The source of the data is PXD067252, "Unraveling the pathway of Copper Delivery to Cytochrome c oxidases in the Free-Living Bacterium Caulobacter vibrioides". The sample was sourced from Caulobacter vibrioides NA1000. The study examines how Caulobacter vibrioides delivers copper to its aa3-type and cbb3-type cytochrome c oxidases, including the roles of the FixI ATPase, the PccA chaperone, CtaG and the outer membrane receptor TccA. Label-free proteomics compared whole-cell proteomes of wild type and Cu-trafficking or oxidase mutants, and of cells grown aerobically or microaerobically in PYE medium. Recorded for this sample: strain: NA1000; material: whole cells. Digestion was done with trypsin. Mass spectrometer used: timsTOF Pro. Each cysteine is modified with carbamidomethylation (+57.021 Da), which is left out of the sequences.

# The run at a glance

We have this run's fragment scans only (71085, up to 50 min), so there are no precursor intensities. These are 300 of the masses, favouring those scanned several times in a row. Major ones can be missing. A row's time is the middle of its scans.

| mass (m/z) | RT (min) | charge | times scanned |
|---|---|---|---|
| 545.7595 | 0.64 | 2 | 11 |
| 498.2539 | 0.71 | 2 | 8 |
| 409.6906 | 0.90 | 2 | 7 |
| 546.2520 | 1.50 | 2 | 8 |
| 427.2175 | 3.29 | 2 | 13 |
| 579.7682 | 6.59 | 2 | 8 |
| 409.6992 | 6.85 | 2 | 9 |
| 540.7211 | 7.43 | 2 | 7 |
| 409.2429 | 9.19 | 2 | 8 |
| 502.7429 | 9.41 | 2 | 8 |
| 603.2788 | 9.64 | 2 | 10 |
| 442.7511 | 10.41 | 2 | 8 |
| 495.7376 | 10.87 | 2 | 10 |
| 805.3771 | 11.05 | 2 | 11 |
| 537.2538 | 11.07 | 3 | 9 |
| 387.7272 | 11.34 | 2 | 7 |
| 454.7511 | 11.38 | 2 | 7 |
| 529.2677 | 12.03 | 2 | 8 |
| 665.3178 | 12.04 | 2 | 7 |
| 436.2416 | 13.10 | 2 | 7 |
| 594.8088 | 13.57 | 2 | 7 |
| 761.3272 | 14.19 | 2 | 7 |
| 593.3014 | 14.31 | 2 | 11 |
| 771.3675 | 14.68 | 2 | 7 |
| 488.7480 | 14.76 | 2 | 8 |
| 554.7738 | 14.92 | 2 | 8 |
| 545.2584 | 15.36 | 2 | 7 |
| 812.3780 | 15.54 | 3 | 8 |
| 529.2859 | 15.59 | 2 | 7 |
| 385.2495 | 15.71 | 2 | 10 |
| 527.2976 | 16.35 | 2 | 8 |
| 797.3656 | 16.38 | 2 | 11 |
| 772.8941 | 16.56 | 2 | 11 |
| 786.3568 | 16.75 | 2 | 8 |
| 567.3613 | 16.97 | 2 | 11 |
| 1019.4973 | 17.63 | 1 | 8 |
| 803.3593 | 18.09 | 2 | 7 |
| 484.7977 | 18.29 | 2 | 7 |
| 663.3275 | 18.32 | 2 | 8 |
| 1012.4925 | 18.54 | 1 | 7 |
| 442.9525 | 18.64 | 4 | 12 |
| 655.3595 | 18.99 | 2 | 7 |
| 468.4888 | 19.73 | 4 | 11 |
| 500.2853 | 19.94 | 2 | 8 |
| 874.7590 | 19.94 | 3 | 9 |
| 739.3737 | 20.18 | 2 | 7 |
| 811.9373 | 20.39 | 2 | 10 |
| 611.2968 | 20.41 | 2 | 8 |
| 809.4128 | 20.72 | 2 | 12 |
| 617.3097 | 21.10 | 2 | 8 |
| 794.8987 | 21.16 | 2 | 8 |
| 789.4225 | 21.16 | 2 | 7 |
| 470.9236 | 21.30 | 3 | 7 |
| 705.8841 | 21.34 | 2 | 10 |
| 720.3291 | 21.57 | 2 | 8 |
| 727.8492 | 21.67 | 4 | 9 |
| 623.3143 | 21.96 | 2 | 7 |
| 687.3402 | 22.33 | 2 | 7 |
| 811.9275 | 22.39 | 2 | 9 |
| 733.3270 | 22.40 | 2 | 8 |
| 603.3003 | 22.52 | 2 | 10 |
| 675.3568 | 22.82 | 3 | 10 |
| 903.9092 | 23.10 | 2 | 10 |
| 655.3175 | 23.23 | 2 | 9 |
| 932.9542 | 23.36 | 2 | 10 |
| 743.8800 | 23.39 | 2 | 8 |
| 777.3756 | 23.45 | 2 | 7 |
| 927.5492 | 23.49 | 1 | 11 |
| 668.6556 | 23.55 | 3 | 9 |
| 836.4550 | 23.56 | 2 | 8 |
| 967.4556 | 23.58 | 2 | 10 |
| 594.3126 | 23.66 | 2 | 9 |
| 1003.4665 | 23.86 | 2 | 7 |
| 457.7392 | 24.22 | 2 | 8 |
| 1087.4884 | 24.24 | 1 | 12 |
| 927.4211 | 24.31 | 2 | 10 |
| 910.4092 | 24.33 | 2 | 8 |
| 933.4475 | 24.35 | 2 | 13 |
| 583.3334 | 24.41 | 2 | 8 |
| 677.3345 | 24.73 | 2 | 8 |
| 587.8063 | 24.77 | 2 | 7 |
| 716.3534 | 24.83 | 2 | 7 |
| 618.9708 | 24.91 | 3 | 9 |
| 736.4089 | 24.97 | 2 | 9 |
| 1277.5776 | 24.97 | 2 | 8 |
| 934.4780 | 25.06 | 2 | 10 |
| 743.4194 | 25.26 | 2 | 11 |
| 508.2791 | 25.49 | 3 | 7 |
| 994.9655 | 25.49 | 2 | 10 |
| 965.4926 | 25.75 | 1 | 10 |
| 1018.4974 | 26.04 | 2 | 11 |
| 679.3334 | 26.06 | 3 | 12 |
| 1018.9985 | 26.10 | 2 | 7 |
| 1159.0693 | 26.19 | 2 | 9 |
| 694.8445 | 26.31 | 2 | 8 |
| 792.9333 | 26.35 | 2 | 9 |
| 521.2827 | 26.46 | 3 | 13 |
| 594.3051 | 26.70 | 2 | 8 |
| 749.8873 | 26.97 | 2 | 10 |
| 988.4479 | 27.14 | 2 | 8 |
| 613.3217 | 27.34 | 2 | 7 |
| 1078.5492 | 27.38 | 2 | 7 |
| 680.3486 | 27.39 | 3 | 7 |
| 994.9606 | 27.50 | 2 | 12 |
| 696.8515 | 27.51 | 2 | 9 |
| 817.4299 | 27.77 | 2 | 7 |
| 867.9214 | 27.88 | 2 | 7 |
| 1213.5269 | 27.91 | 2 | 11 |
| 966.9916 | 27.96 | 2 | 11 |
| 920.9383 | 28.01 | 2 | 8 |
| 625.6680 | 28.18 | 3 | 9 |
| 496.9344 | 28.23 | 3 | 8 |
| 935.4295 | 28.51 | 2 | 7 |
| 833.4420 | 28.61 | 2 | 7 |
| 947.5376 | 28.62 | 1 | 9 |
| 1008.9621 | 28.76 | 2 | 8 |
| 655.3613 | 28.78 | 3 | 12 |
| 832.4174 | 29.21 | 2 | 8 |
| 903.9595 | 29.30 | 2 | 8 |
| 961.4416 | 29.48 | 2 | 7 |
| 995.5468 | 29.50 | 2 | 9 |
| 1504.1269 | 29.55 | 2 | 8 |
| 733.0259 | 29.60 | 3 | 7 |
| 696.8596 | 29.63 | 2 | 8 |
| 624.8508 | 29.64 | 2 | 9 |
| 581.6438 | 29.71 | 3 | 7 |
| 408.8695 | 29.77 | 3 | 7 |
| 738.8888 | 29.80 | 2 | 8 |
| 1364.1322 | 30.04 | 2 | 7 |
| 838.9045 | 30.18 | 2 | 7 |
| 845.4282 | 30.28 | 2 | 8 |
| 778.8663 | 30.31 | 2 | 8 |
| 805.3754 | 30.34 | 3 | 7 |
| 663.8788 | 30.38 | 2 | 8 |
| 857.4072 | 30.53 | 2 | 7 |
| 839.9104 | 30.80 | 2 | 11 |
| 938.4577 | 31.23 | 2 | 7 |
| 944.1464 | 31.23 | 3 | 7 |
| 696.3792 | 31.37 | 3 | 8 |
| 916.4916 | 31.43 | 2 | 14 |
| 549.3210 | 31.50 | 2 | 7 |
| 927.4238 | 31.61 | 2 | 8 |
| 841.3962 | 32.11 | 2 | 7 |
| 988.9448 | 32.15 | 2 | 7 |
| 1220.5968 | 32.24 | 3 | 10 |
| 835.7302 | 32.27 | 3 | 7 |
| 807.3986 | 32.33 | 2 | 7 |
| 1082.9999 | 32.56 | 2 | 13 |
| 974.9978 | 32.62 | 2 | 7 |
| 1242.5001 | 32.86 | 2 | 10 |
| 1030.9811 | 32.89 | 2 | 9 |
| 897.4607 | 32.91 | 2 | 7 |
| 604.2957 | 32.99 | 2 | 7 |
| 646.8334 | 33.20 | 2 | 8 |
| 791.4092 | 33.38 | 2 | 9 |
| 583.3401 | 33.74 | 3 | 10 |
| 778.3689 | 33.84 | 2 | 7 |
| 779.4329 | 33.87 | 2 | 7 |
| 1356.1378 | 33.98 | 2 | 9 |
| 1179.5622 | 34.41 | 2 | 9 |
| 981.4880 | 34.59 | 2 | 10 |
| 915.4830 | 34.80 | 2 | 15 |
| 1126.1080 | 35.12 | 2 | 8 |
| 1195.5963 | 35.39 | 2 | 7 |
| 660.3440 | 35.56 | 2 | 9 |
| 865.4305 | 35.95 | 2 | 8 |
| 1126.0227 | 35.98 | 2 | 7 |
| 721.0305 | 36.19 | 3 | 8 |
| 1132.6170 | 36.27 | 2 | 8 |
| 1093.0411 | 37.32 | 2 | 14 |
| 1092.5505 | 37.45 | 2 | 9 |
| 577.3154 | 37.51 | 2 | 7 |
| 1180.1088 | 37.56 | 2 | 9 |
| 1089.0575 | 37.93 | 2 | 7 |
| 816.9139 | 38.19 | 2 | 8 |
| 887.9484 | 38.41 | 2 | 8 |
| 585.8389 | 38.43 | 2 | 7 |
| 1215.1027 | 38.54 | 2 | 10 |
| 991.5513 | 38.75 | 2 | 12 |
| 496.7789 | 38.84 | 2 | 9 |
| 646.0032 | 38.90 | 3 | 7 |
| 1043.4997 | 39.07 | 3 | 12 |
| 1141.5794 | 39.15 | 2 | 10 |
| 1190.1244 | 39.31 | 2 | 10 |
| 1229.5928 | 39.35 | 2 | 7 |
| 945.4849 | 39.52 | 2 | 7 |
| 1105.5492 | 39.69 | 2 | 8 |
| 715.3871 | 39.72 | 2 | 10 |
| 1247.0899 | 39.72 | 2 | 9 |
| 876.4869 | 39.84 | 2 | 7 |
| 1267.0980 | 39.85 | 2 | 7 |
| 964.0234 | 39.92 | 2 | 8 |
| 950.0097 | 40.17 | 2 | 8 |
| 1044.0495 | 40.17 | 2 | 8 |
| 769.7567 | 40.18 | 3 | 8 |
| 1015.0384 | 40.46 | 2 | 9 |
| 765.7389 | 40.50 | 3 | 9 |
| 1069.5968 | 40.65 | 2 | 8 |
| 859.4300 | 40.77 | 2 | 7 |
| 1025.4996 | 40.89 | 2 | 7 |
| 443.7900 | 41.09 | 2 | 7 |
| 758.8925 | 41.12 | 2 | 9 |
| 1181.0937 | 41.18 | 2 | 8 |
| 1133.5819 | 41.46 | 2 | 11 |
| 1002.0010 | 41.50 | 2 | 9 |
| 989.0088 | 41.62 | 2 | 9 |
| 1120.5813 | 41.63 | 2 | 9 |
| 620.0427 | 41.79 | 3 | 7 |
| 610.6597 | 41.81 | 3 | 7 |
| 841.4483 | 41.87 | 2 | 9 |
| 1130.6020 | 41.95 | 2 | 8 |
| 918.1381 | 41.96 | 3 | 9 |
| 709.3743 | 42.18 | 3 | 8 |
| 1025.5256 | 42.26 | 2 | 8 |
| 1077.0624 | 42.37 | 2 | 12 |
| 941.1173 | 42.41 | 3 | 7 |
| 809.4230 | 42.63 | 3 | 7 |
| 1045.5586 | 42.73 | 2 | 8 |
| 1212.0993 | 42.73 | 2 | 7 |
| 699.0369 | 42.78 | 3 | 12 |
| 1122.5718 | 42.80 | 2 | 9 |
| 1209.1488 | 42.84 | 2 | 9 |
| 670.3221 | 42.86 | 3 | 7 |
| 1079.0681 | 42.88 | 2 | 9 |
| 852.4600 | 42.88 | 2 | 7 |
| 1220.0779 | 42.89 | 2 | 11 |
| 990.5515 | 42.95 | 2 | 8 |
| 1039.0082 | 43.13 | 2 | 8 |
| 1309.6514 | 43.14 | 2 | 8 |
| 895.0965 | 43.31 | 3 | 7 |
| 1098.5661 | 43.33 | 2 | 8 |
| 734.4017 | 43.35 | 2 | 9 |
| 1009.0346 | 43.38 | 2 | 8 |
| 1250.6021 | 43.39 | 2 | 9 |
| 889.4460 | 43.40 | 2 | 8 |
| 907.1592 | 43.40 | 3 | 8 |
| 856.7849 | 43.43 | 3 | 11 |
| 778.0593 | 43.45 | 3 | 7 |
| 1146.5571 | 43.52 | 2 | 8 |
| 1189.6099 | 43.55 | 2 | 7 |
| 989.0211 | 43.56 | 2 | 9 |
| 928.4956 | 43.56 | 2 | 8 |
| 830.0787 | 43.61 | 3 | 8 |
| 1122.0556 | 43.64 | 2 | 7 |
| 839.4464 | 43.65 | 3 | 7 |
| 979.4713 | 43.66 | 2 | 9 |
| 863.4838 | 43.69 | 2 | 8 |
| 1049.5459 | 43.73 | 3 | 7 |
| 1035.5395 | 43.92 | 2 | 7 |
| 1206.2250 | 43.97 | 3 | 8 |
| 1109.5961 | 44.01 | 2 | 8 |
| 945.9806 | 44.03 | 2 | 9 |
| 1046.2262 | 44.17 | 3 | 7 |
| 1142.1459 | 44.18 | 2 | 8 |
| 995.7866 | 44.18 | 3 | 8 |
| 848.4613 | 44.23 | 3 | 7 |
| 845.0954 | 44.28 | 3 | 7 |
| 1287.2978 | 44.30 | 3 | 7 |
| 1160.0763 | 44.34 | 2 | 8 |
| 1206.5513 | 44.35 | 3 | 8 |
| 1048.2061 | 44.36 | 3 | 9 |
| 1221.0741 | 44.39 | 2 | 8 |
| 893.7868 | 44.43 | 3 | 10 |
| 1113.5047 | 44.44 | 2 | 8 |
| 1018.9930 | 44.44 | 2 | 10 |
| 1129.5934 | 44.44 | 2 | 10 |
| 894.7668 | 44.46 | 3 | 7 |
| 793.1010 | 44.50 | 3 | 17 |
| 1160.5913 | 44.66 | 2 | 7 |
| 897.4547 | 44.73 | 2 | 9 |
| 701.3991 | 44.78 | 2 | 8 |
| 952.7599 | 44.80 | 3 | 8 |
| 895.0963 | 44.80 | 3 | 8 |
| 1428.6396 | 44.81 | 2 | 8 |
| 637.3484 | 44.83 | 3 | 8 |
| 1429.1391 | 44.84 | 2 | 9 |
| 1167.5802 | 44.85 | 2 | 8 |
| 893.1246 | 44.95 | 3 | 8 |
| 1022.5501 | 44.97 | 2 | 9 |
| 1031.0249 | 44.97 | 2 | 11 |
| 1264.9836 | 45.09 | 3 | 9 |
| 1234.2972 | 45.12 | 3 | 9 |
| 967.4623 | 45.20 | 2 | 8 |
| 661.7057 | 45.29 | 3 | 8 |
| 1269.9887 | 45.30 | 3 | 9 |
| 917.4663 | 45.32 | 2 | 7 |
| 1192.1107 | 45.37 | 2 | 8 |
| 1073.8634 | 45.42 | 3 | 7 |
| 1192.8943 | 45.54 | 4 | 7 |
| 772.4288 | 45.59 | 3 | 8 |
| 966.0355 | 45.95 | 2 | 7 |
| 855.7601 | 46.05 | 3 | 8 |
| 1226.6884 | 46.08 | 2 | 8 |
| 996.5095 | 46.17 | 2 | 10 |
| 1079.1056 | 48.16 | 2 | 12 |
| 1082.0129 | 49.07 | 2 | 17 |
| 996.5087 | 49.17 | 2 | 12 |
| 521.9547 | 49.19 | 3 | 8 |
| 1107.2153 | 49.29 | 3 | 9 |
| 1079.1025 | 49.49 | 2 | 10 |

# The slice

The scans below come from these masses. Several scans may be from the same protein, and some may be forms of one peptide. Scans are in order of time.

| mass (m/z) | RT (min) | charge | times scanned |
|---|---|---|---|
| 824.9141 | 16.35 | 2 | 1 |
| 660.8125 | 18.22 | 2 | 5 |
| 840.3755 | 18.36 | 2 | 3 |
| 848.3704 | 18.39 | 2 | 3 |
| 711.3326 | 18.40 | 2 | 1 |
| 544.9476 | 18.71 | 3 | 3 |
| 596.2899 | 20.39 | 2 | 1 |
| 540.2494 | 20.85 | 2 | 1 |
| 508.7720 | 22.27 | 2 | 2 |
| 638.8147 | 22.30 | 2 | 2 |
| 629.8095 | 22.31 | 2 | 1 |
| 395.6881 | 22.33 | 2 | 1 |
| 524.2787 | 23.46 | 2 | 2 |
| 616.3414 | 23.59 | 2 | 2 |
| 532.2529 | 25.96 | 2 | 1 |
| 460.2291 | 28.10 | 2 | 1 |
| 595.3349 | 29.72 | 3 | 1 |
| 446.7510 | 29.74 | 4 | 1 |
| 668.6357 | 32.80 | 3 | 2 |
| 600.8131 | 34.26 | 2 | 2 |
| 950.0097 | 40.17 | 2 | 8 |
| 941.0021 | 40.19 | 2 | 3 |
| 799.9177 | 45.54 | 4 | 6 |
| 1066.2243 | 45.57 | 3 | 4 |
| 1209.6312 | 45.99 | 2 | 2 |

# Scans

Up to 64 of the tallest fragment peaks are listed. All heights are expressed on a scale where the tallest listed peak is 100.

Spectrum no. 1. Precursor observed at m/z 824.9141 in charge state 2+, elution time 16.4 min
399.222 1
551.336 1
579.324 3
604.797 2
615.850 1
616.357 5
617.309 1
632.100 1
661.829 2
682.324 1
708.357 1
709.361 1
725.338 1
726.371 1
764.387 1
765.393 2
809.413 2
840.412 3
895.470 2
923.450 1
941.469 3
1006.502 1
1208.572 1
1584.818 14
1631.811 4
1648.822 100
Assignments:
726.37: y6
840.41: y7 +N
941.47: y8 +T
725.34: y12^2
579.32: b5
708.36: b6 +E
809.41: b7 +T
923.45: b8 +N
1006.50: y9-64
1648.82: prec
ID: AKELHETNPM(ox)LGHR (confidence 0.90)

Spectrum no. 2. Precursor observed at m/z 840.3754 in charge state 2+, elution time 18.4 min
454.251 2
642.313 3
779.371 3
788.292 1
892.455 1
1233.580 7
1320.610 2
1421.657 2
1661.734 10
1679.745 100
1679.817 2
Assignments:
454.25: y4
642.31: y6 +GM
779.37: y7 +H
892.46: y8 +I
1233.58: y11 +PED
1320.61: y12 +S
1421.66: y13 +T
788.29: b7
1679.75: prec
ID: EETSPEDIHGMHAAR (confidence 0.99)

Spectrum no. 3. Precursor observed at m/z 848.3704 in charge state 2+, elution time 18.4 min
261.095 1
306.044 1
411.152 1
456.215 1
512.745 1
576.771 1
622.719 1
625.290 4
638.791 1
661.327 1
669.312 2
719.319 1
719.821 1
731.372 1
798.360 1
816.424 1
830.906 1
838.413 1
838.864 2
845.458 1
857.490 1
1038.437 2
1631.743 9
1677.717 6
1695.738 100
Assignments:
576.77: y10^2
625.29: y11^2 +P
719.32: y13^2 +TS
1038.44: b9
731.37: y7-64
1695.74: prec
719.82: y13^2 iso1
ID: EETSPEDIHGM(ox)HAAR (confidence 0.90)

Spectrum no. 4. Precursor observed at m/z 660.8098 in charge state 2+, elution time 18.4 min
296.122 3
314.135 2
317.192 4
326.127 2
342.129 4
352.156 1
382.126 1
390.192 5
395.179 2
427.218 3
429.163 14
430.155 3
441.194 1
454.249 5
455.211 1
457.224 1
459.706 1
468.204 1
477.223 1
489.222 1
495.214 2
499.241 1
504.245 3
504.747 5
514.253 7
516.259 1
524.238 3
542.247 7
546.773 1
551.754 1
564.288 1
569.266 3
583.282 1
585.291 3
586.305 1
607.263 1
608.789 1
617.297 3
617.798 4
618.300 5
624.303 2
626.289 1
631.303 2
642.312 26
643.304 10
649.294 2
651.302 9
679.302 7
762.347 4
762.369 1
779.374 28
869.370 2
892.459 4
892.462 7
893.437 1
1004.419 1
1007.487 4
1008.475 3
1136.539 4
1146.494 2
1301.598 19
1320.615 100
Against scan 2, this peptide measures about 359.13 Da lighter. Recurring here: that scan's y4, y6, y7 and y8. Shifted by that mass: that scan's b7 to 429.16 (b4 here).
Assignments:
317.19: y3 +AAR
454.25: y4 +H
585.29: y5 +M
642.31: y6 +G
779.37: y7 +H
390.19: y7^2
892.46: y8 +I
1007.49: y9 +D
504.25: y9^2
1136.54: y10 +E
617.30: y11^2 +P
314.14: b3 +SPE
429.16: b4 +D
542.25: b5 +I
679.30: b6 +H
1004.42: b9 +GMH
1146.49: b11 +AA
762.35: y7-17
608.79: y11-17^2
296.12: b3-18
524.24: b5-18
514.25: a5
1320.62: prec
326.13: internal HGM
342.13: internal PED
455.21: internal PEDI
649.29: internal PEDIHG
617.80: y11^2 iso1
618.30: y11^2 iso2
ID: SPEDIHGMHAAR (confidence 0.99)

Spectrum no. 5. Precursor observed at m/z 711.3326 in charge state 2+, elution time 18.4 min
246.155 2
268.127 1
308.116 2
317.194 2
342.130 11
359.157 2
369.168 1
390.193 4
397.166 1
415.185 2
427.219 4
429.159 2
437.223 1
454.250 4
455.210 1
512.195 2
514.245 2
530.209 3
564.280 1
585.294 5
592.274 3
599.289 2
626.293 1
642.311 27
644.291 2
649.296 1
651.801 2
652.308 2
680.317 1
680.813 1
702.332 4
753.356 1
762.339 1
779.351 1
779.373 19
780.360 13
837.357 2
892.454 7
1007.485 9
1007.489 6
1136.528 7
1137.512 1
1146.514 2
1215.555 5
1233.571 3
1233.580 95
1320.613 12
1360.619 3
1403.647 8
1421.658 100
Compared with scan 4, the neutral mass is about 101.05 Da heavier. Shared peaks include scan 4's y4, y5, y6, y7, y7^2, y8, y9 and y10. Moved by the same mass: scan 4's b3 to 415.19 (b4 here), b4 to 530.21 (b5 here), b6 to 780.36 (b7 here).
Assignments:
246.16: y2 +AR
317.19: y3 +A
454.25: y4 +H
585.29: y5 +M
642.31: y6 +G
779.37: y7 +H
390.19: y7^2
892.45: y8 +I
1007.49: y9 +D
1136.53: y10 +E
1233.58: y11 +P
1320.61: y12 +S
415.19: b4
530.21: b5 +D
780.36: b7 +IH
837.36: b8 +G
437.22: y4-17
1215.56: y11-18
651.80: y12-18^2
652.31: y12-17^2
268.13: b3-18
397.17: b4-18
512.20: b5-18
762.34: b7-18
702.33: prec-18^2
1421.66: prec
342.13: internal PED
429.16: internal SPED
592.27: internal PEDIH
649.30: internal PEDIHG
ID: TSPEDIHGMHAAR (confidence 0.99)

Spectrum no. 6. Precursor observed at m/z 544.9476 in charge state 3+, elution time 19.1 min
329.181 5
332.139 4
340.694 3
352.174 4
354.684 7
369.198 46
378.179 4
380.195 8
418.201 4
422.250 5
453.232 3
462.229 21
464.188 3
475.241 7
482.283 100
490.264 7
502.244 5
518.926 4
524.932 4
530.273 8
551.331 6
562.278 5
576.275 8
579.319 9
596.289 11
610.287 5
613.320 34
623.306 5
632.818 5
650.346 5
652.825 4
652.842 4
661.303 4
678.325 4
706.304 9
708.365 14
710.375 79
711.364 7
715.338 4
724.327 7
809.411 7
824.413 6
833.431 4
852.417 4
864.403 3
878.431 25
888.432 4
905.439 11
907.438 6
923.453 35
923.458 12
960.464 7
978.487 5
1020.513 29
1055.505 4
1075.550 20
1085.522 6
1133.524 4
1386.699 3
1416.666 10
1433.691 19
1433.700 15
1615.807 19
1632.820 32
Compared with scan 1, this peptide measures about 15.99 Da lighter. Recurring here: scan 1's b5, b6, b7 and b8. Moved by the same mass: scan 1's y6 to 710.38, y7 to 824.41.
Assignments:
369.20: y3 +GHR
482.28: y4 +L
613.32: y5 +M
710.38: y6 +P
824.41: y7 +N
596.29: y10^2 +HET
652.83: y11^2 +L
1433.70: y12 +E
329.18: b3 +AKE
579.32: b5 +LH
708.37: b6 +E
354.68: b6^2
809.41: b7 +T
923.46: b8 +N
462.23: b8^2
1020.51: b9 +P
576.28: b10^2 +M
632.82: b11^2 +L
352.17: y3-17
1416.67: y12-17
905.44: b8-18
453.23: b8-18^2
502.24: b9-17^2
1133.52: b10-18
551.33: a5
1632.82: prec
ID: AKELHETNPMLGHR (confidence 0.99)

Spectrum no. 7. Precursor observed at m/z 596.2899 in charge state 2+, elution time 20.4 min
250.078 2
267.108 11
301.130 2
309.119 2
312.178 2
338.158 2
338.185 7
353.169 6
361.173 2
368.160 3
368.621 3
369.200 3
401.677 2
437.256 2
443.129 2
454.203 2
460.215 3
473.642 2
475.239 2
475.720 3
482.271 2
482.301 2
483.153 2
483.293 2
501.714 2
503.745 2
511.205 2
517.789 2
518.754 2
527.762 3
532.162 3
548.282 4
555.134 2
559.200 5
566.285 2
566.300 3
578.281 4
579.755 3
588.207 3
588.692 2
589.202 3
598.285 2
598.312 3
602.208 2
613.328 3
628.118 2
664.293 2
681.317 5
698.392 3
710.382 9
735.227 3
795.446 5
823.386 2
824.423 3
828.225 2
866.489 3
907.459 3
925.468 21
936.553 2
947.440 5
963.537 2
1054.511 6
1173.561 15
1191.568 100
Against scan 6, this peptide measures about 441.26 Da lighter. Recurring here: scan 6's y3, y5, y6 and y7. Shifted by that mass: scan 6's b6 to 267.11 (b2 here), b7 to 368.16 (b3 here).
Assignments:
312.18: y2 +HR
369.20: y3 +G
613.33: y5 +ML
710.38: y6 +P
824.42: y7 +N
925.47: y8 +T
1054.51: y9 +E
527.76: y9^2
267.11: b2 +HE
368.16: b3 +T
823.39: b7
907.46: y8-18
518.75: y9-18^2
1191.57: prec
ID: HETNPMLGHR (confidence 0.99)

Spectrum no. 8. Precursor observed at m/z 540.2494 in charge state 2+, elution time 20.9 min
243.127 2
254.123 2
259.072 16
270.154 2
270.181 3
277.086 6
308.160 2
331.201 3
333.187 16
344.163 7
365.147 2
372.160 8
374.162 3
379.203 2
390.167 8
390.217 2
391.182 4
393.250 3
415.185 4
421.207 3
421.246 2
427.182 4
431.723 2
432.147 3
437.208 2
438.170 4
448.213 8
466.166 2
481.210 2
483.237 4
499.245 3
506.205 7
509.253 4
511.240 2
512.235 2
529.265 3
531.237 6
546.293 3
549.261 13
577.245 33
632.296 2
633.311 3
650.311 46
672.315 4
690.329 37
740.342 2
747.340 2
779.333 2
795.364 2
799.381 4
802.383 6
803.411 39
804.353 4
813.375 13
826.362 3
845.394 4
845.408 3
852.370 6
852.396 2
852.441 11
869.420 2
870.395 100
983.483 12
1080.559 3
Assignments:
391.18: y3 +DEK
506.21: y4 +D
577.25: y5 +A
690.33: y6 +L
803.41: y7 +I
277.09: b2 +EM(ox)
390.17: b3 +I
804.35: b7
672.32: y6-18
259.07: b2-18
372.16: b3-18
740.34: b7-64
531.24: prec-18^2
ID: EM(ox)ILADDEK (confidence 0.99)

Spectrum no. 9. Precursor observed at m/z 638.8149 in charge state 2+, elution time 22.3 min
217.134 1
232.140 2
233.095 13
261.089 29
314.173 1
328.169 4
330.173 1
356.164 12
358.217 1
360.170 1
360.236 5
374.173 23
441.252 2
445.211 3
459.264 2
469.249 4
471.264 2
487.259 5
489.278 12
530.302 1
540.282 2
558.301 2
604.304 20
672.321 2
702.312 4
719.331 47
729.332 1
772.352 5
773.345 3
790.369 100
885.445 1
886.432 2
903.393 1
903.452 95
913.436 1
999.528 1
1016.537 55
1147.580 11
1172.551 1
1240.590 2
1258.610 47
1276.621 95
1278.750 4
Assignments:
232.14: y2 +GR
360.24: y3 +K
489.28: y4 +E
604.30: y5 +D
719.33: y6 +D
360.17: y6^2
790.37: y7 +A
903.45: y8 +L
1016.54: y9 +I
1147.58: y10 +M
261.09: b2 +EM
374.17: b3 +I
487.26: b4 +L
558.30: b5 +A
471.26: y4-18
702.31: y6-17
772.35: y7-18
773.35: y7-17
885.45: y8-18
886.43: y8-17
356.16: b3-18
469.25: b4-18
540.28: b5-18
233.10: a2
459.26: a4
530.30: a5
1276.62: prec
358.22: internal MIL
ID: EMILADDEKGR (confidence 0.99)

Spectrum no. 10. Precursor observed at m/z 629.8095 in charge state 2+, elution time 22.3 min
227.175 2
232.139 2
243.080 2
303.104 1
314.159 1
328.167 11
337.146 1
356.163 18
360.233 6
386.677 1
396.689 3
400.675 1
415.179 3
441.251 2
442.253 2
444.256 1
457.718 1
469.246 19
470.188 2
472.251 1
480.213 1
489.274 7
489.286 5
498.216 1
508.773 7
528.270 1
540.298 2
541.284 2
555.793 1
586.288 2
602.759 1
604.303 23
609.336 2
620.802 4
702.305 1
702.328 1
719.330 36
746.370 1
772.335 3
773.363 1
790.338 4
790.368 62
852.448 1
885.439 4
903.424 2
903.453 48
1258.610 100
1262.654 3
Compared with scan 9, the neutral mass is about 18.01 Da lighter. The peaks in common include that scan's y2, y3, y4, y5, y6, y7 and y8. Shifted by that mass: that scan's b2 to 243.08, b3 to 356.16, b4 to 469.25.
Assignments:
232.14: y2 +GR
360.23: y3 +K
489.27: y4 +E
604.30: y5 +D
719.33: y6 +D
790.37: y7 +A
903.45: y8 +L
508.77: y9^2 +I
243.08: b2 +(pyro)-EM
356.16: b3 +I
469.25: b4 +L
472.25: y4-17
586.29: y5-18
702.31: y6-17
386.68: y7-18^2
885.44: y8-18
328.17: a3
441.25: a4
620.80: prec-18^2
1258.61: prec
227.18: internal IL
415.18: internal LADD
ID: (pyro)-EMILADDEKGR (confidence 0.75)

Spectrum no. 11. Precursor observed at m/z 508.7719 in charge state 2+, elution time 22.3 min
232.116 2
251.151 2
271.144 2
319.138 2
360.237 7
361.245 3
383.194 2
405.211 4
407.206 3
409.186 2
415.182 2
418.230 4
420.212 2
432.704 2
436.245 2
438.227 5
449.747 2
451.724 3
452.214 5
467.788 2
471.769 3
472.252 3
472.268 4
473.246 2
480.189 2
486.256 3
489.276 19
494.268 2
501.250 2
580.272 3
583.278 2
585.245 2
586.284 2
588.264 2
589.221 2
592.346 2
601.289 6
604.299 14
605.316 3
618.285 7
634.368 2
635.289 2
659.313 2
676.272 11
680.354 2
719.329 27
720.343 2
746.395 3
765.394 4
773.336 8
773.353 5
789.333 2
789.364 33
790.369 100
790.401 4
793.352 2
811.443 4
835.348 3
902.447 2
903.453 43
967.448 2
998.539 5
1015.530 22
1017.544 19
Against scan 9, the neutral mass is about 260.09 Da lighter. The peaks in common include that scan's y3, y4, y5, y6, y7 and y8.
Assignments:
360.24: y3 +KGR
489.28: y4 +E
604.30: y5 +D
719.33: y6 +D
790.37: y7 +A
903.45: y8 +L
472.25: y4-17
773.34: y7-17
415.18: internal LADD
ID: ILADDEKGR (confidence 0.99)

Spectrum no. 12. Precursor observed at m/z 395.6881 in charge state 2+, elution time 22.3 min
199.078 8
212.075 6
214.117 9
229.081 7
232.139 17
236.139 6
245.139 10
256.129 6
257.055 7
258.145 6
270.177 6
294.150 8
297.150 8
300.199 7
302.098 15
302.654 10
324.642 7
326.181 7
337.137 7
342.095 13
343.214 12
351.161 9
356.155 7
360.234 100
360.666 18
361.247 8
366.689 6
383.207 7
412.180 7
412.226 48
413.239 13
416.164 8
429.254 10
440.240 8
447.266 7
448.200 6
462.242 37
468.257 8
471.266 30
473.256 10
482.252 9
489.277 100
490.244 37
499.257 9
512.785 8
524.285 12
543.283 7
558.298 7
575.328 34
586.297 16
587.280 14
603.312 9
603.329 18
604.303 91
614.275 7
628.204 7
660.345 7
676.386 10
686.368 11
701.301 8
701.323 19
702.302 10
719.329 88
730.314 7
Compared with scan 11, the neutral mass is about 226.17 Da lighter. The peaks in common include scan 11's y3, y4, y5 and y6.
Assignments:
232.14: y2 +GR
360.23: y3 +K
489.28: y4 +E
245.14: y4^2
604.30: y5 +D
302.65: y5^2
719.33: y6 +D
302.10: b3 +ADD
471.27: y4-18
236.14: y4-18^2
586.30: y5-18
587.28: y5-17
701.32: y6-18
702.30: y6-17
351.16: y6-18^2
258.15: internal EK
ID: ADDEKGR (confidence 0.99)

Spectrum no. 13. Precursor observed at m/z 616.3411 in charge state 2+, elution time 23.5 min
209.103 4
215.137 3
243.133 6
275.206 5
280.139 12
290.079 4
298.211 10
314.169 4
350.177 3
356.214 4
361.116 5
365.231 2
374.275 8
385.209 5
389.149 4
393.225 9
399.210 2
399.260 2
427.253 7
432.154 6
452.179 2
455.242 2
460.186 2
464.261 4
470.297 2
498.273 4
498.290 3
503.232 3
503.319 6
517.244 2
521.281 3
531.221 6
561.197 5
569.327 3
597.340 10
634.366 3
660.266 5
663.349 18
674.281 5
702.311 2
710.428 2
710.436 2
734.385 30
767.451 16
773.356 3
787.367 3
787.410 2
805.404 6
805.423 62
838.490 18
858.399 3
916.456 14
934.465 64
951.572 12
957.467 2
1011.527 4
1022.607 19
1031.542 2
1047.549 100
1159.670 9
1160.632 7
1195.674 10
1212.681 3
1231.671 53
Assignments:
275.21: y2 +KK
374.28: y3 +V
503.32: y4 +E
663.35: y5 +C
734.39: y6 +A
805.42: y7 +A
934.47: y8 +E
1047.55: y9 +L
1160.63: y10 +I
298.21: b3 +AIL
427.25: b4 +E
498.29: b5 +A
569.33: b6 +A
858.40: b8 +CE
957.47: b9 +V
787.41: y7-18
916.46: y8-18
399.26: a4
470.30: a5
1231.67: prec
215.14: internal LE-28
243.13: internal LE
290.08: internal CE
314.17: internal LEA
356.21: internal ILE
361.12: internal ACE
385.21: internal LEAA
389.15: internal CEV
432.15: internal EAAC
460.19: internal ACEV
517.24: internal CEVK
ID: AILEAACEVKK (confidence 0.99)
Further peaks fit a co-eluting peptide: AHALAGIVVSHR (2+), giving b2 209.10, b3 280.14, b4 393.23, y3 399.21, b5 464.26, y4 498.27, b6 521.28, y5 597.34, b7 634.37, y6 710.43, y7 767.45, y8 838.49, y9 951.57, y10 1022.61, y11 1159.67

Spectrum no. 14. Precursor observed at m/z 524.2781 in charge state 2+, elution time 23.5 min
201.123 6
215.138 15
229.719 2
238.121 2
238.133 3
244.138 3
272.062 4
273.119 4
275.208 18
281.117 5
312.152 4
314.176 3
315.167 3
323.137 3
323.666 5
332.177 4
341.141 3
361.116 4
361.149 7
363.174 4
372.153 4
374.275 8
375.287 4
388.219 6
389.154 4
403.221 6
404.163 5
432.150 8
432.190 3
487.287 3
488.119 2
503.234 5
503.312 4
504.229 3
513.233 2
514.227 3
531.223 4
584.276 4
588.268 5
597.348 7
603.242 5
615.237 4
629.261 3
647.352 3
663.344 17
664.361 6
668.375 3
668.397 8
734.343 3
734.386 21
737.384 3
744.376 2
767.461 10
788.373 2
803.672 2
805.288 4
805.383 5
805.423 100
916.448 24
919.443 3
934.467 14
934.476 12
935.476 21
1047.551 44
Against scan 13, the neutral mass is about 184.13 Da lighter. The peaks in common include scan 13's y2, y3, y4, y5, y6, y7 and y8.
Assignments:
275.21: y2 +KK
374.28: y3 +V
503.31: y4 +E
663.34: y5 +C
332.18: y5^2
734.39: y6 +A
805.42: y7 +A
403.22: y7^2
934.47: y8 +E
314.18: b3 +LEA
323.67: y5-17^2
916.45: y8-18
215.14: a2
1047.55: prec
361.12: internal ACE
ID: LEAACEVKK (confidence 0.99)

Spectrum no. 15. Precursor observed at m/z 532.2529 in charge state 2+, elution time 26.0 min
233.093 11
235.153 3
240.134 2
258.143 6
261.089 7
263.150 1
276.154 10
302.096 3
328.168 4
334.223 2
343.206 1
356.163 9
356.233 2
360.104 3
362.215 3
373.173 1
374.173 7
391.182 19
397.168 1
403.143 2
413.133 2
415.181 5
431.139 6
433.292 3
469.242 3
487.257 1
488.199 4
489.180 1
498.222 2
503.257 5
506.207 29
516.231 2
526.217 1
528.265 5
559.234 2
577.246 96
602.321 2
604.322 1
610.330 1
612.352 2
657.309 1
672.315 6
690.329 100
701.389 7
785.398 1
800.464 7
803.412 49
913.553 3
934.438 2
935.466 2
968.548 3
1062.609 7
Against scan 8, this peptide measures about 15.99 Da lighter. Recurring here: that scan's y3, y4, y5, y6 and y7. Moved by the same mass: scan 8's b2 to 261.09, b3 to 374.17.
Assignments:
276.15: y2 +EK
391.18: y3 +D
506.21: y4 +D
577.25: y5 +A
690.33: y6 +L
803.41: y7 +I
261.09: b2 +EM
374.17: b3 +I
487.26: b4 +L
258.14: y2-18
373.17: y3-18
488.20: y4-18
489.18: y4-17
559.23: y5-18
672.32: y6-18
785.40: y7-18
356.16: b3-18
469.24: b4-18
233.09: a2
302.10: internal ADD
360.10: internal DDE
415.18: internal LADD
431.14: internal ADDE
ID: EMILADDEK (confidence 0.99)

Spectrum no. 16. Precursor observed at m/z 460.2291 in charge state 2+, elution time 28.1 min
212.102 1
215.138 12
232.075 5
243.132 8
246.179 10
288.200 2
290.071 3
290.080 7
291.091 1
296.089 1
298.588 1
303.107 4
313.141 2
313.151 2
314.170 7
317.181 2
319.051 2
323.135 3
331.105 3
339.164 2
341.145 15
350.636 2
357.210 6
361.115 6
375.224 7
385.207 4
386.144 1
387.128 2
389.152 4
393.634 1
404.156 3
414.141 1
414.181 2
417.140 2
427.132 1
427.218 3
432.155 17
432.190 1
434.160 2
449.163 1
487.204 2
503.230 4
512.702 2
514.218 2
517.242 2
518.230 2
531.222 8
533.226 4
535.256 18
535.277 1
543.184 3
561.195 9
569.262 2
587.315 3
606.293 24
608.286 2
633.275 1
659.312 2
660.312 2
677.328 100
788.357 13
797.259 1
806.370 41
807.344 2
Compared with scan 14, this peptide measures about 128.10 Da lighter. Shared peaks include scan 14's b3. Moved by the same mass: that scan's y3 to 246.18 (y2 here), y4 to 375.22 (y3 here), y5 to 535.26 (y4 here), y6 to 606.29 (y5 here), y7 to 677.33 (y6 here).
Assignments:
246.18: y2 +VK
375.22: y3 +E
535.26: y4 +C
606.29: y5 +A
677.33: y6 +A
339.16: y6^2
806.37: y7 +E
243.13: b2 +LE
314.17: b3 +A
385.21: b4 +A
357.21: y3-18
517.24: y4-18
518.23: y4-17
659.31: y6-18
660.31: y6-17
788.36: y7-18
215.14: a2
232.08: internal AC
290.08: internal CE
361.12: internal ACE
432.16: internal EAAC
ID: LEAACEVK (confidence 0.99)

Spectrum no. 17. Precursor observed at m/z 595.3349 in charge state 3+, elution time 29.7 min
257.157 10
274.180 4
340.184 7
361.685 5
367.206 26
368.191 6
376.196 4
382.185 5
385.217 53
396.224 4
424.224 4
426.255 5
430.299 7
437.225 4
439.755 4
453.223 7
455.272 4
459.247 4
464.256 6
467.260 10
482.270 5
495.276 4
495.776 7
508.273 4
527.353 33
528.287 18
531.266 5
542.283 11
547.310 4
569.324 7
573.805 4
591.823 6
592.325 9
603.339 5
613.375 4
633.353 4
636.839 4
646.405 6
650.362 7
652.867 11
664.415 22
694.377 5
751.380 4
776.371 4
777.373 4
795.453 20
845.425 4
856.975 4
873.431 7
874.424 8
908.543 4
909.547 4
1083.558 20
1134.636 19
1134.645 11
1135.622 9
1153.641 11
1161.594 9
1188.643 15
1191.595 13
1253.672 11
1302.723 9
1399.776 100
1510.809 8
Assignments:
430.30: y4
527.35: y5 +P
664.42: y6 +H
795.45: y7 +M
908.54: y8 +I
1134.64: y10 +PE
603.34: y11^2 +A
1302.72: y12 +P
1399.78: y13 +P
856.98: y16^2 +GKQ
257.16: b3 +AGK
385.22: b4 +Q
482.27: b5 +P
650.36: b7 +PA
495.28: b10^2 +PEI
1188.64: y11-17
1510.81: y14-17
367.21: b4-18
368.19: b4-17
464.26: b5-18
340.18: internal PEI
508.27: internal PAPEI
909.55: y8 iso1
ID: AGKQPPAPEIMHPLVAK (confidence 0.99)

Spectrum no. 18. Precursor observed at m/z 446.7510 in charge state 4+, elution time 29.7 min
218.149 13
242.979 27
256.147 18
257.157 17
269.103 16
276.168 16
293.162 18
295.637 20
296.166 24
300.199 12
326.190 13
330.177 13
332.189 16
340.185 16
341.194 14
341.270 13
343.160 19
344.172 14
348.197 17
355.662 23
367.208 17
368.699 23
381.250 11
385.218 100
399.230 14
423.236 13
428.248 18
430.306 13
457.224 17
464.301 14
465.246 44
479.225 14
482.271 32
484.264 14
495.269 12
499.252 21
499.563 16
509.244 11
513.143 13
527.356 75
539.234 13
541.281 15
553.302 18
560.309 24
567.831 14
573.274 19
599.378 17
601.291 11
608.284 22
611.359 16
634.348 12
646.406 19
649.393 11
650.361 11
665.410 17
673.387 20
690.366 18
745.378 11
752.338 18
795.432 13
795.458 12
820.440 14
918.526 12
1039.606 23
The same neutral mass as scan 17, at another charge and at about the same time. The peaks in common include scan 17's b3, b4, b5, b7, b10^2, y4, y5 and y7.
Assignments:
218.15: y2 +AK
430.31: y4 +LV
527.36: y5 +P
795.46: y7 +MH
567.83: y10^2 +PEI
257.16: b3 +AGK
385.22: b4 +Q
482.27: b5 +P
650.36: b7 +PA
495.27: b10^2 +PEI
367.21: b4-18
465.25: b5-17
340.19: internal PEI
381.25: internal PLVA
608.28: internal PEIMH
ID: AGKQPPAPEIMHPLVAK (confidence 0.99)

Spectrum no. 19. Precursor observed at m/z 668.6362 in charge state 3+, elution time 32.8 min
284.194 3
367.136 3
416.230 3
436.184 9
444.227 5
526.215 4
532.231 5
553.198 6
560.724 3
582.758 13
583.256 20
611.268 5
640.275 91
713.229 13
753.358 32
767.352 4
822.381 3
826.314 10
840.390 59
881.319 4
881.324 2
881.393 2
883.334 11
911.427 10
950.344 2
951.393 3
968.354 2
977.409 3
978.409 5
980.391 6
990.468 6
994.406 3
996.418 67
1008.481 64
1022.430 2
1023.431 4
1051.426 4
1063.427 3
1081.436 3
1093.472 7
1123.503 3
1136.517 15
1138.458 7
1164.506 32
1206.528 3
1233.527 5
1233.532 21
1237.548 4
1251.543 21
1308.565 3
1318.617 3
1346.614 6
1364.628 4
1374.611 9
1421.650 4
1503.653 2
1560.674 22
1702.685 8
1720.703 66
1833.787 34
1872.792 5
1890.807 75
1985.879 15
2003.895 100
Assignments:
436.18: y3 +CEK
583.26: y4 +F
640.28: y5 +G
753.36: y6 +I
840.39: y7 +S
911.43: y8 +A
1008.48: y9 +P
1123.50: y10 +D
1237.55: y12 +GG
1374.61: y13 +H
1503.65: y14 +E
1560.67: y15 +G
1720.70: y16 +C
1833.79: y17 +I
1890.81: y18 +G
284.19: b3 +LGI
444.23: b4 +C
767.35: b7 +GEH
881.39: b9 +GG
996.42: b10 +D
1093.47: b11 +P
1164.51: b12 +A
582.76: b12^2
1251.54: b13 +S
1364.63: b14 +I
1421.65: b15 +G
822.38: y7-18
990.47: y9-18
1702.69: y16-18
1872.79: y18-18
978.41: b10-18
1233.53: b13-18
1346.61: b14-18
416.23: a4
1136.52: a12
2003.90: prec
367.14: internal HGGD
ID: LGICGEHGGDPASIGFCEK (confidence 0.99)

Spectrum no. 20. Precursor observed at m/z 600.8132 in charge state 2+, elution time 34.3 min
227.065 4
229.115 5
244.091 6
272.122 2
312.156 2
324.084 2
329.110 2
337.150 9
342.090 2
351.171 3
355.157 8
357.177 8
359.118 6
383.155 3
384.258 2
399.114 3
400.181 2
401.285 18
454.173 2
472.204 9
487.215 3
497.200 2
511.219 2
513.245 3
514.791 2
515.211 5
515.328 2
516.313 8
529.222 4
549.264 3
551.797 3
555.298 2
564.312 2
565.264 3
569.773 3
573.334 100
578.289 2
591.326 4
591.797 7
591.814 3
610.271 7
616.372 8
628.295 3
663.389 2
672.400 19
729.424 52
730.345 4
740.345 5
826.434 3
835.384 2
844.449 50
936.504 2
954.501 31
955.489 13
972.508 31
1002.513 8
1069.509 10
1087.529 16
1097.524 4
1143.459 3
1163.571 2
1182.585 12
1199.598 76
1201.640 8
Assignments:
401.29: y3 +LIR
516.31: y4 +D
573.33: y5 +G
672.40: y6 +V
729.42: y7 +G
844.45: y8 +D
972.51: y9 +Q
1087.53: y10 +D
229.12: b2 +LD
357.18: b3 +Q
472.20: b4 +D
529.22: b5 +G
628.30: b6 +V
384.26: y3-17
826.43: y8-18
954.50: y9-18
955.49: y9-17
511.22: b5-18
591.81: prec-18^2
244.09: internal DQ
272.12: internal DGV
359.12: internal DQD
400.18: internal QDGV
ID: LDQDGVGDLIR (confidence 0.99)

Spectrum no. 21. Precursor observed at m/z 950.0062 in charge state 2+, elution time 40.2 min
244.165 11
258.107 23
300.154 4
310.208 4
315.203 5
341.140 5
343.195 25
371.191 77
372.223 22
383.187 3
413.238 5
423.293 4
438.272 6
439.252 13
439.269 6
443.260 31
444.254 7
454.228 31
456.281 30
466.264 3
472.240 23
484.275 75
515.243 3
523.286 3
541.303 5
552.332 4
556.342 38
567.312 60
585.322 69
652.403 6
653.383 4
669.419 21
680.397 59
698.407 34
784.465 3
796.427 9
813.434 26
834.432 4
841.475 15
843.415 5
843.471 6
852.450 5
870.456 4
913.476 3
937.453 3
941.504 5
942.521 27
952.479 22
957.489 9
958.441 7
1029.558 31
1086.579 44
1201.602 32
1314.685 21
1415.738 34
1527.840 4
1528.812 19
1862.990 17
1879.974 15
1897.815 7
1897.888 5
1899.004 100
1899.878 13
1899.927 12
Assignments:
244.17: y2 +PK
315.20: y3 +A
372.22: y4 +G
443.26: y5 +A
556.34: y6 +L
669.42: y7 +I
841.48: y9 +GD
942.52: y10 +T
1029.56: y11 +S
1086.58: y12 +G
1201.60: y13 +D
1314.69: y14 +I
1415.74: y15 +T
1528.81: y16 +I
258.11: b3 +AGE
371.19: b4 +I
484.28: b5 +I
585.32: b6 +T
698.41: b7 +I
813.43: b8 +D
870.46: b9 +G
957.49: b10 +S
652.40: y7-17
466.26: b5-18
567.31: b6-18
680.40: b7-18
852.45: b9-18
343.20: a4
456.28: a5
1899.00: prec
300.15: internal GEI
413.24: internal GEII
ID: AGEIITIDGSTGDILAGAPK (confidence 0.99)

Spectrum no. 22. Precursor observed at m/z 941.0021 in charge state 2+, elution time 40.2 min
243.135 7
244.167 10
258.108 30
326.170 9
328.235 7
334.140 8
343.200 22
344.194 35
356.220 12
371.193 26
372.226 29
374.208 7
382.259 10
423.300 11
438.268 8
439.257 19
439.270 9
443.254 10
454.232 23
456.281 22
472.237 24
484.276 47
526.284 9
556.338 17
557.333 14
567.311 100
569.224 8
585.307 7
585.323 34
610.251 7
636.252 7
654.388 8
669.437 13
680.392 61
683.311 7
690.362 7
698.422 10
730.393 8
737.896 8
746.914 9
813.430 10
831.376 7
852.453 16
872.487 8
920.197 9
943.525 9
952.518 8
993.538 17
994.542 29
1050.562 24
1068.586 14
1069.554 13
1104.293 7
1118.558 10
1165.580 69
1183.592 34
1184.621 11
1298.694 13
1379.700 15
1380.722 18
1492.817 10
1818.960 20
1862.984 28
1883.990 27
Assignments:
244.17: y2 +PK
372.23: y4 +GA
443.25: y5 +A
556.34: y6 +L
669.44: y7 +I
1068.59: y12
1183.59: y13 +D
258.11: b3 +AGE
371.19: b4 +I
484.28: b5 +I
585.32: b6 +T
698.42: b7 +I
813.43: b8 +D
993.54: y11-18
1050.56: y12-18
526.28: y12-17^2
1165.58: y13-18
1379.70: y15-18
1380.72: y15-17
690.36: y15-18^2
1492.82: y16-18
746.91: y16-18^2
567.31: b6-18
680.39: b7-18
852.45: b9-18
456.28: a5
243.14: internal EI
356.22: internal EII
ID: AGEIITIDGST(-h2o)GDILAGAPK (confidence 0.40); AGEIITIDGS(-h2o)TGDILAGAPK (confidence 0.30); AGEIITIDGSTGD(-h2o)ILAGAPK (confidence 0.15)
The peaks do not settle the modification site.

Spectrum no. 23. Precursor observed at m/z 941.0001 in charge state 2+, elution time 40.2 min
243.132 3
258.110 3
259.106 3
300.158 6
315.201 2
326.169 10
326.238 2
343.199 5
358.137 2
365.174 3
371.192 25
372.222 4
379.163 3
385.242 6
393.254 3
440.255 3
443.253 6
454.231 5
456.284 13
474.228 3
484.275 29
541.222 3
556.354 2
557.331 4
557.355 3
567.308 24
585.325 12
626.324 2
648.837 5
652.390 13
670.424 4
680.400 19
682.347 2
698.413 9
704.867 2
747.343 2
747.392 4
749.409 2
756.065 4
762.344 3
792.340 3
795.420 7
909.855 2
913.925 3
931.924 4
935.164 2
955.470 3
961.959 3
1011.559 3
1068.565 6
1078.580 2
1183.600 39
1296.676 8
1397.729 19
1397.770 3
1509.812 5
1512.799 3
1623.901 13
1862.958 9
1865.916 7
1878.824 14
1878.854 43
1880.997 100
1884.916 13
Assignments:
315.20: y3 +APK
372.22: y4 +G
443.25: y5 +A
556.35: y6 +L
1011.56: y11
1068.57: y12 +G
1183.60: y13 +D
1296.68: y14 +I
648.84: y14^2
1397.73: y15 +T
1623.90: y17 +II
258.11: b3 +AGE
371.19: b4 +I
484.28: b5 +I
585.33: b6 +T
698.41: b7 +I
652.39: y7-17
747.39: y16-17^2
567.31: b6-18
680.40: b7-18
795.42: b8-18
343.20: a4
456.28: a5
557.33: a6
1881.00: prec
243.13: internal EI
300.16: internal GEI
ID: AGEIITIDGST(-h2o)GDILAGAPK (confidence 0.35); AGEIITIDGS(-h2o)TGDILAGAPK (confidence 0.30); AGEIITIDGSTGD(-h2o)ILAGAPK (confidence 0.20)
The peaks do not settle the modification site.

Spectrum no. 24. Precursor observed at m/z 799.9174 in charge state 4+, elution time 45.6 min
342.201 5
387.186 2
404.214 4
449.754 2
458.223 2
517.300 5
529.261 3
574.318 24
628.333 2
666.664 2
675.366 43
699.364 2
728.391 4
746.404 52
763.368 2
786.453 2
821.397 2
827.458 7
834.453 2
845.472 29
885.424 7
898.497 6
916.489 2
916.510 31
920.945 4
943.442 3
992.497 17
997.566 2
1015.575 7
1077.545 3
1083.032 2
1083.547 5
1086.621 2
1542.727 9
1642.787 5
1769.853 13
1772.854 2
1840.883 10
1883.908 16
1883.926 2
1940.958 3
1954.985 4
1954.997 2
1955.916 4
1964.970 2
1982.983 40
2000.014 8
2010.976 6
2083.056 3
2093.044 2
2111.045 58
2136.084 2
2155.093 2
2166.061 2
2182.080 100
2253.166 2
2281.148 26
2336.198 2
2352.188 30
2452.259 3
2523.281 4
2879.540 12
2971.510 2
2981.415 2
Assignments:
404.21: y4
517.30: y5 +L
574.32: y6 +G
675.37: y7 +T
746.40: y8 +A
845.47: y9 +V
916.51: y10 +A
1015.58: y11 +V
1086.62: y12 +A
342.20: b3 +LLD
786.45: b7
1883.93: b16
1982.98: b17 +V
2111.05: b18 +Q
2182.08: b19 +A
2281.15: b20 +V
2352.19: b21 +A
387.19: y4-17
728.39: y8-18
827.46: y9-18
898.50: y10-18
449.75: y10-18^2
997.57: y11-18
1964.97: b17-18
2093.04: b18-18
1083.03: b19-17^2
1954.99: a17
2083.06: a18
2253.17: a20
ID: LLDPPLHEFLPHTEEDVQAVAVATGLDAAK (confidence 0.90)

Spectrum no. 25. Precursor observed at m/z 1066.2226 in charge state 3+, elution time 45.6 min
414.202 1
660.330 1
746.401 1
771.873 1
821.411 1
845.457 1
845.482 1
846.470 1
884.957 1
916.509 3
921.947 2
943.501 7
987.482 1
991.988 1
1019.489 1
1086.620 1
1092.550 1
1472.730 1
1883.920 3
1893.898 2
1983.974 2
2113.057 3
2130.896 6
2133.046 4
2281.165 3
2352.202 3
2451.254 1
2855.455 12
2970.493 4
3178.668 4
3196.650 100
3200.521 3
The same neutral mass as scan 24, in a different charge state and at about the same time. Shared peaks include scan 24's b16, b20, b21, y8, y9, y10 and y12.
Assignments:
746.40: y8
845.48: y9 +V
916.51: y10 +A
1086.62: y12 +AV
2855.46: y27
2970.49: y28 +D
884.96: b15^2
1883.92: b16 +D
991.99: b17^2 +V
2281.17: b20 +QAV
2352.20: b21 +A
2451.25: b22 +V
3196.65: prec
414.20: internal DVQA
ID: LLDPPLHEFLPHTEEDVQAVAVATGLDAAK (confidence 0.90)

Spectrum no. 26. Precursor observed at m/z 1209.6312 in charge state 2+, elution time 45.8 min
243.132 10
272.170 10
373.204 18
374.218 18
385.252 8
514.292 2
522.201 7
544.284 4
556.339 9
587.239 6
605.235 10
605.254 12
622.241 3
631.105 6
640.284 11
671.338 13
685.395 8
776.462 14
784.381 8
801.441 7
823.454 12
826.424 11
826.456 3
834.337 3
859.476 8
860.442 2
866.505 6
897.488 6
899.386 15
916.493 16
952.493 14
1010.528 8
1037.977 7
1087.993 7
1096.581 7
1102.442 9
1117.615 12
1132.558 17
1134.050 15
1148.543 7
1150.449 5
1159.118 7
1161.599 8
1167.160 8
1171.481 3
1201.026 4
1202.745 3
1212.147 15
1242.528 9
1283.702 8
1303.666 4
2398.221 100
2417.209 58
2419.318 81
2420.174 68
Assignments:
272.17: y2 +PR
385.25: y3 +L
514.29: y4 +E
859.48: y7 +TMI
916.49: y8 +G
826.42: b8
1010.53: b10 +AL
ID: AVLEEQGVALEYTVGTMIELPR (confidence 0.90)

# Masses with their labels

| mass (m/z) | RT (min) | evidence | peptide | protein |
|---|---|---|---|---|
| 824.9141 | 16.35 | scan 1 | AKELHETNPM(ox)LGHR | Pyruvate, phosphate dikinase (A0A0H3C7L8) |
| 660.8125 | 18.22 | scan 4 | SPEDIHGMHAAR | Pyruvate, phosphate dikinase (A0A0H3C7L8) |
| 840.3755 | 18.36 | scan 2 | EETSPEDIHGMHAAR | Pyruvate, phosphate dikinase (A0A0H3C7L8) |
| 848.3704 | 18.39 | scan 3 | EETSPEDIHGM(ox)HAAR | Pyruvate, phosphate dikinase (A0A0H3C7L8) |
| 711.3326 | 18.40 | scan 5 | TSPEDIHGMHAAR | Pyruvate, phosphate dikinase (A0A0H3C7L8) |
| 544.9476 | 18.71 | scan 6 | AKELHETNPMLGHR | Pyruvate, phosphate dikinase (A0A0H3C7L8) |
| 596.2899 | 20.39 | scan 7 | HETNPMLGHR | Pyruvate, phosphate dikinase (A0A0H3C7L8) |
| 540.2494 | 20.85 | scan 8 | EM(ox)ILADDEK | Pyruvate, phosphate dikinase (A0A0H3C7L8) |
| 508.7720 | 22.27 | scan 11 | ILADDEKGR | Pyruvate, phosphate dikinase (A0A0H3C7L8) |
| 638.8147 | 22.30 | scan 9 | EMILADDEKGR | Pyruvate, phosphate dikinase (A0A0H3C7L8) |
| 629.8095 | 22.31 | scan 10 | (pyro)-EMILADDEKGR (uncertain) | Pyruvate, phosphate dikinase (A0A0H3C7L8), if the peptide is right |
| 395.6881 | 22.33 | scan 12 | ADDEKGR | Pyruvate, phosphate dikinase (A0A0H3C7L8) |
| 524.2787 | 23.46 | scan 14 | LEAACEVKK | Pyruvate, phosphate dikinase (A0A0H3C7L8) |
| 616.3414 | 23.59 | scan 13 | AILEAACEVKK | Pyruvate, phosphate dikinase (A0A0H3C7L8) |
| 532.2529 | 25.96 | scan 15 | EMILADDEK | Pyruvate, phosphate dikinase (A0A0H3C7L8) |
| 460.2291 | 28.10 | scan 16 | LEAACEVK | Pyruvate, phosphate dikinase (A0A0H3C7L8) |
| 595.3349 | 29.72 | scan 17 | AGKQPPAPEIMHPLVAK | Pyruvate, phosphate dikinase (A0A0H3C7L8) |
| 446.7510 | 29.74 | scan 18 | AGKQPPAPEIMHPLVAK | Pyruvate, phosphate dikinase (A0A0H3C7L8) |
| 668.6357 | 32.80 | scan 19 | LGICGEHGGDPASIGFCEK | Pyruvate, phosphate dikinase (A0A0H3C7L8) |
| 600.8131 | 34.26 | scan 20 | LDQDGVGDLIR | Pyruvate, phosphate dikinase (A0A0H3C7L8) |
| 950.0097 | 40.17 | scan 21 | AGEIITIDGSTGDILAGAPK | Pyruvate, phosphate dikinase (A0A0H3C7L8) |
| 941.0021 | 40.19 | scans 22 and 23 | AGEIITIDGST(-h2o)GDILAGAPK (site uncertain) | Pyruvate, phosphate dikinase (A0A0H3C7L8) |
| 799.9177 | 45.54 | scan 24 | LLDPPLHEFLPHTEEDVQAVAVATGLDAAK | Pyruvate, phosphate dikinase (A0A0H3C7L8) |
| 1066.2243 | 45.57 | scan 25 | LLDPPLHEFLPHTEEDVQAVAVATGLDAAK | Pyruvate, phosphate dikinase (A0A0H3C7L8) |
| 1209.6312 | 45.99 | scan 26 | AVLEEQGVALEYTVGTMIELPR | Pyruvate, phosphate dikinase (A0A0H3C7L8) |

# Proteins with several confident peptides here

- Scans 1, 2, 3, 4, 5, 6, 7, 8, 9, 11, 12, 13, 14, 15, 16, 17, 18, 19, 20, 21, 22, 23, 24, 25 and 26: 18 peptides of Pyruvate, phosphate dikinase (CCNA_01538, A0A0H3C7L8). These scans cover residues 449-463, 512-531, 597-607, 638-667, 672-685, 703-730, 747-768, 823-833 and 848-866 of its 896 residues. Scan 10 may belong here too.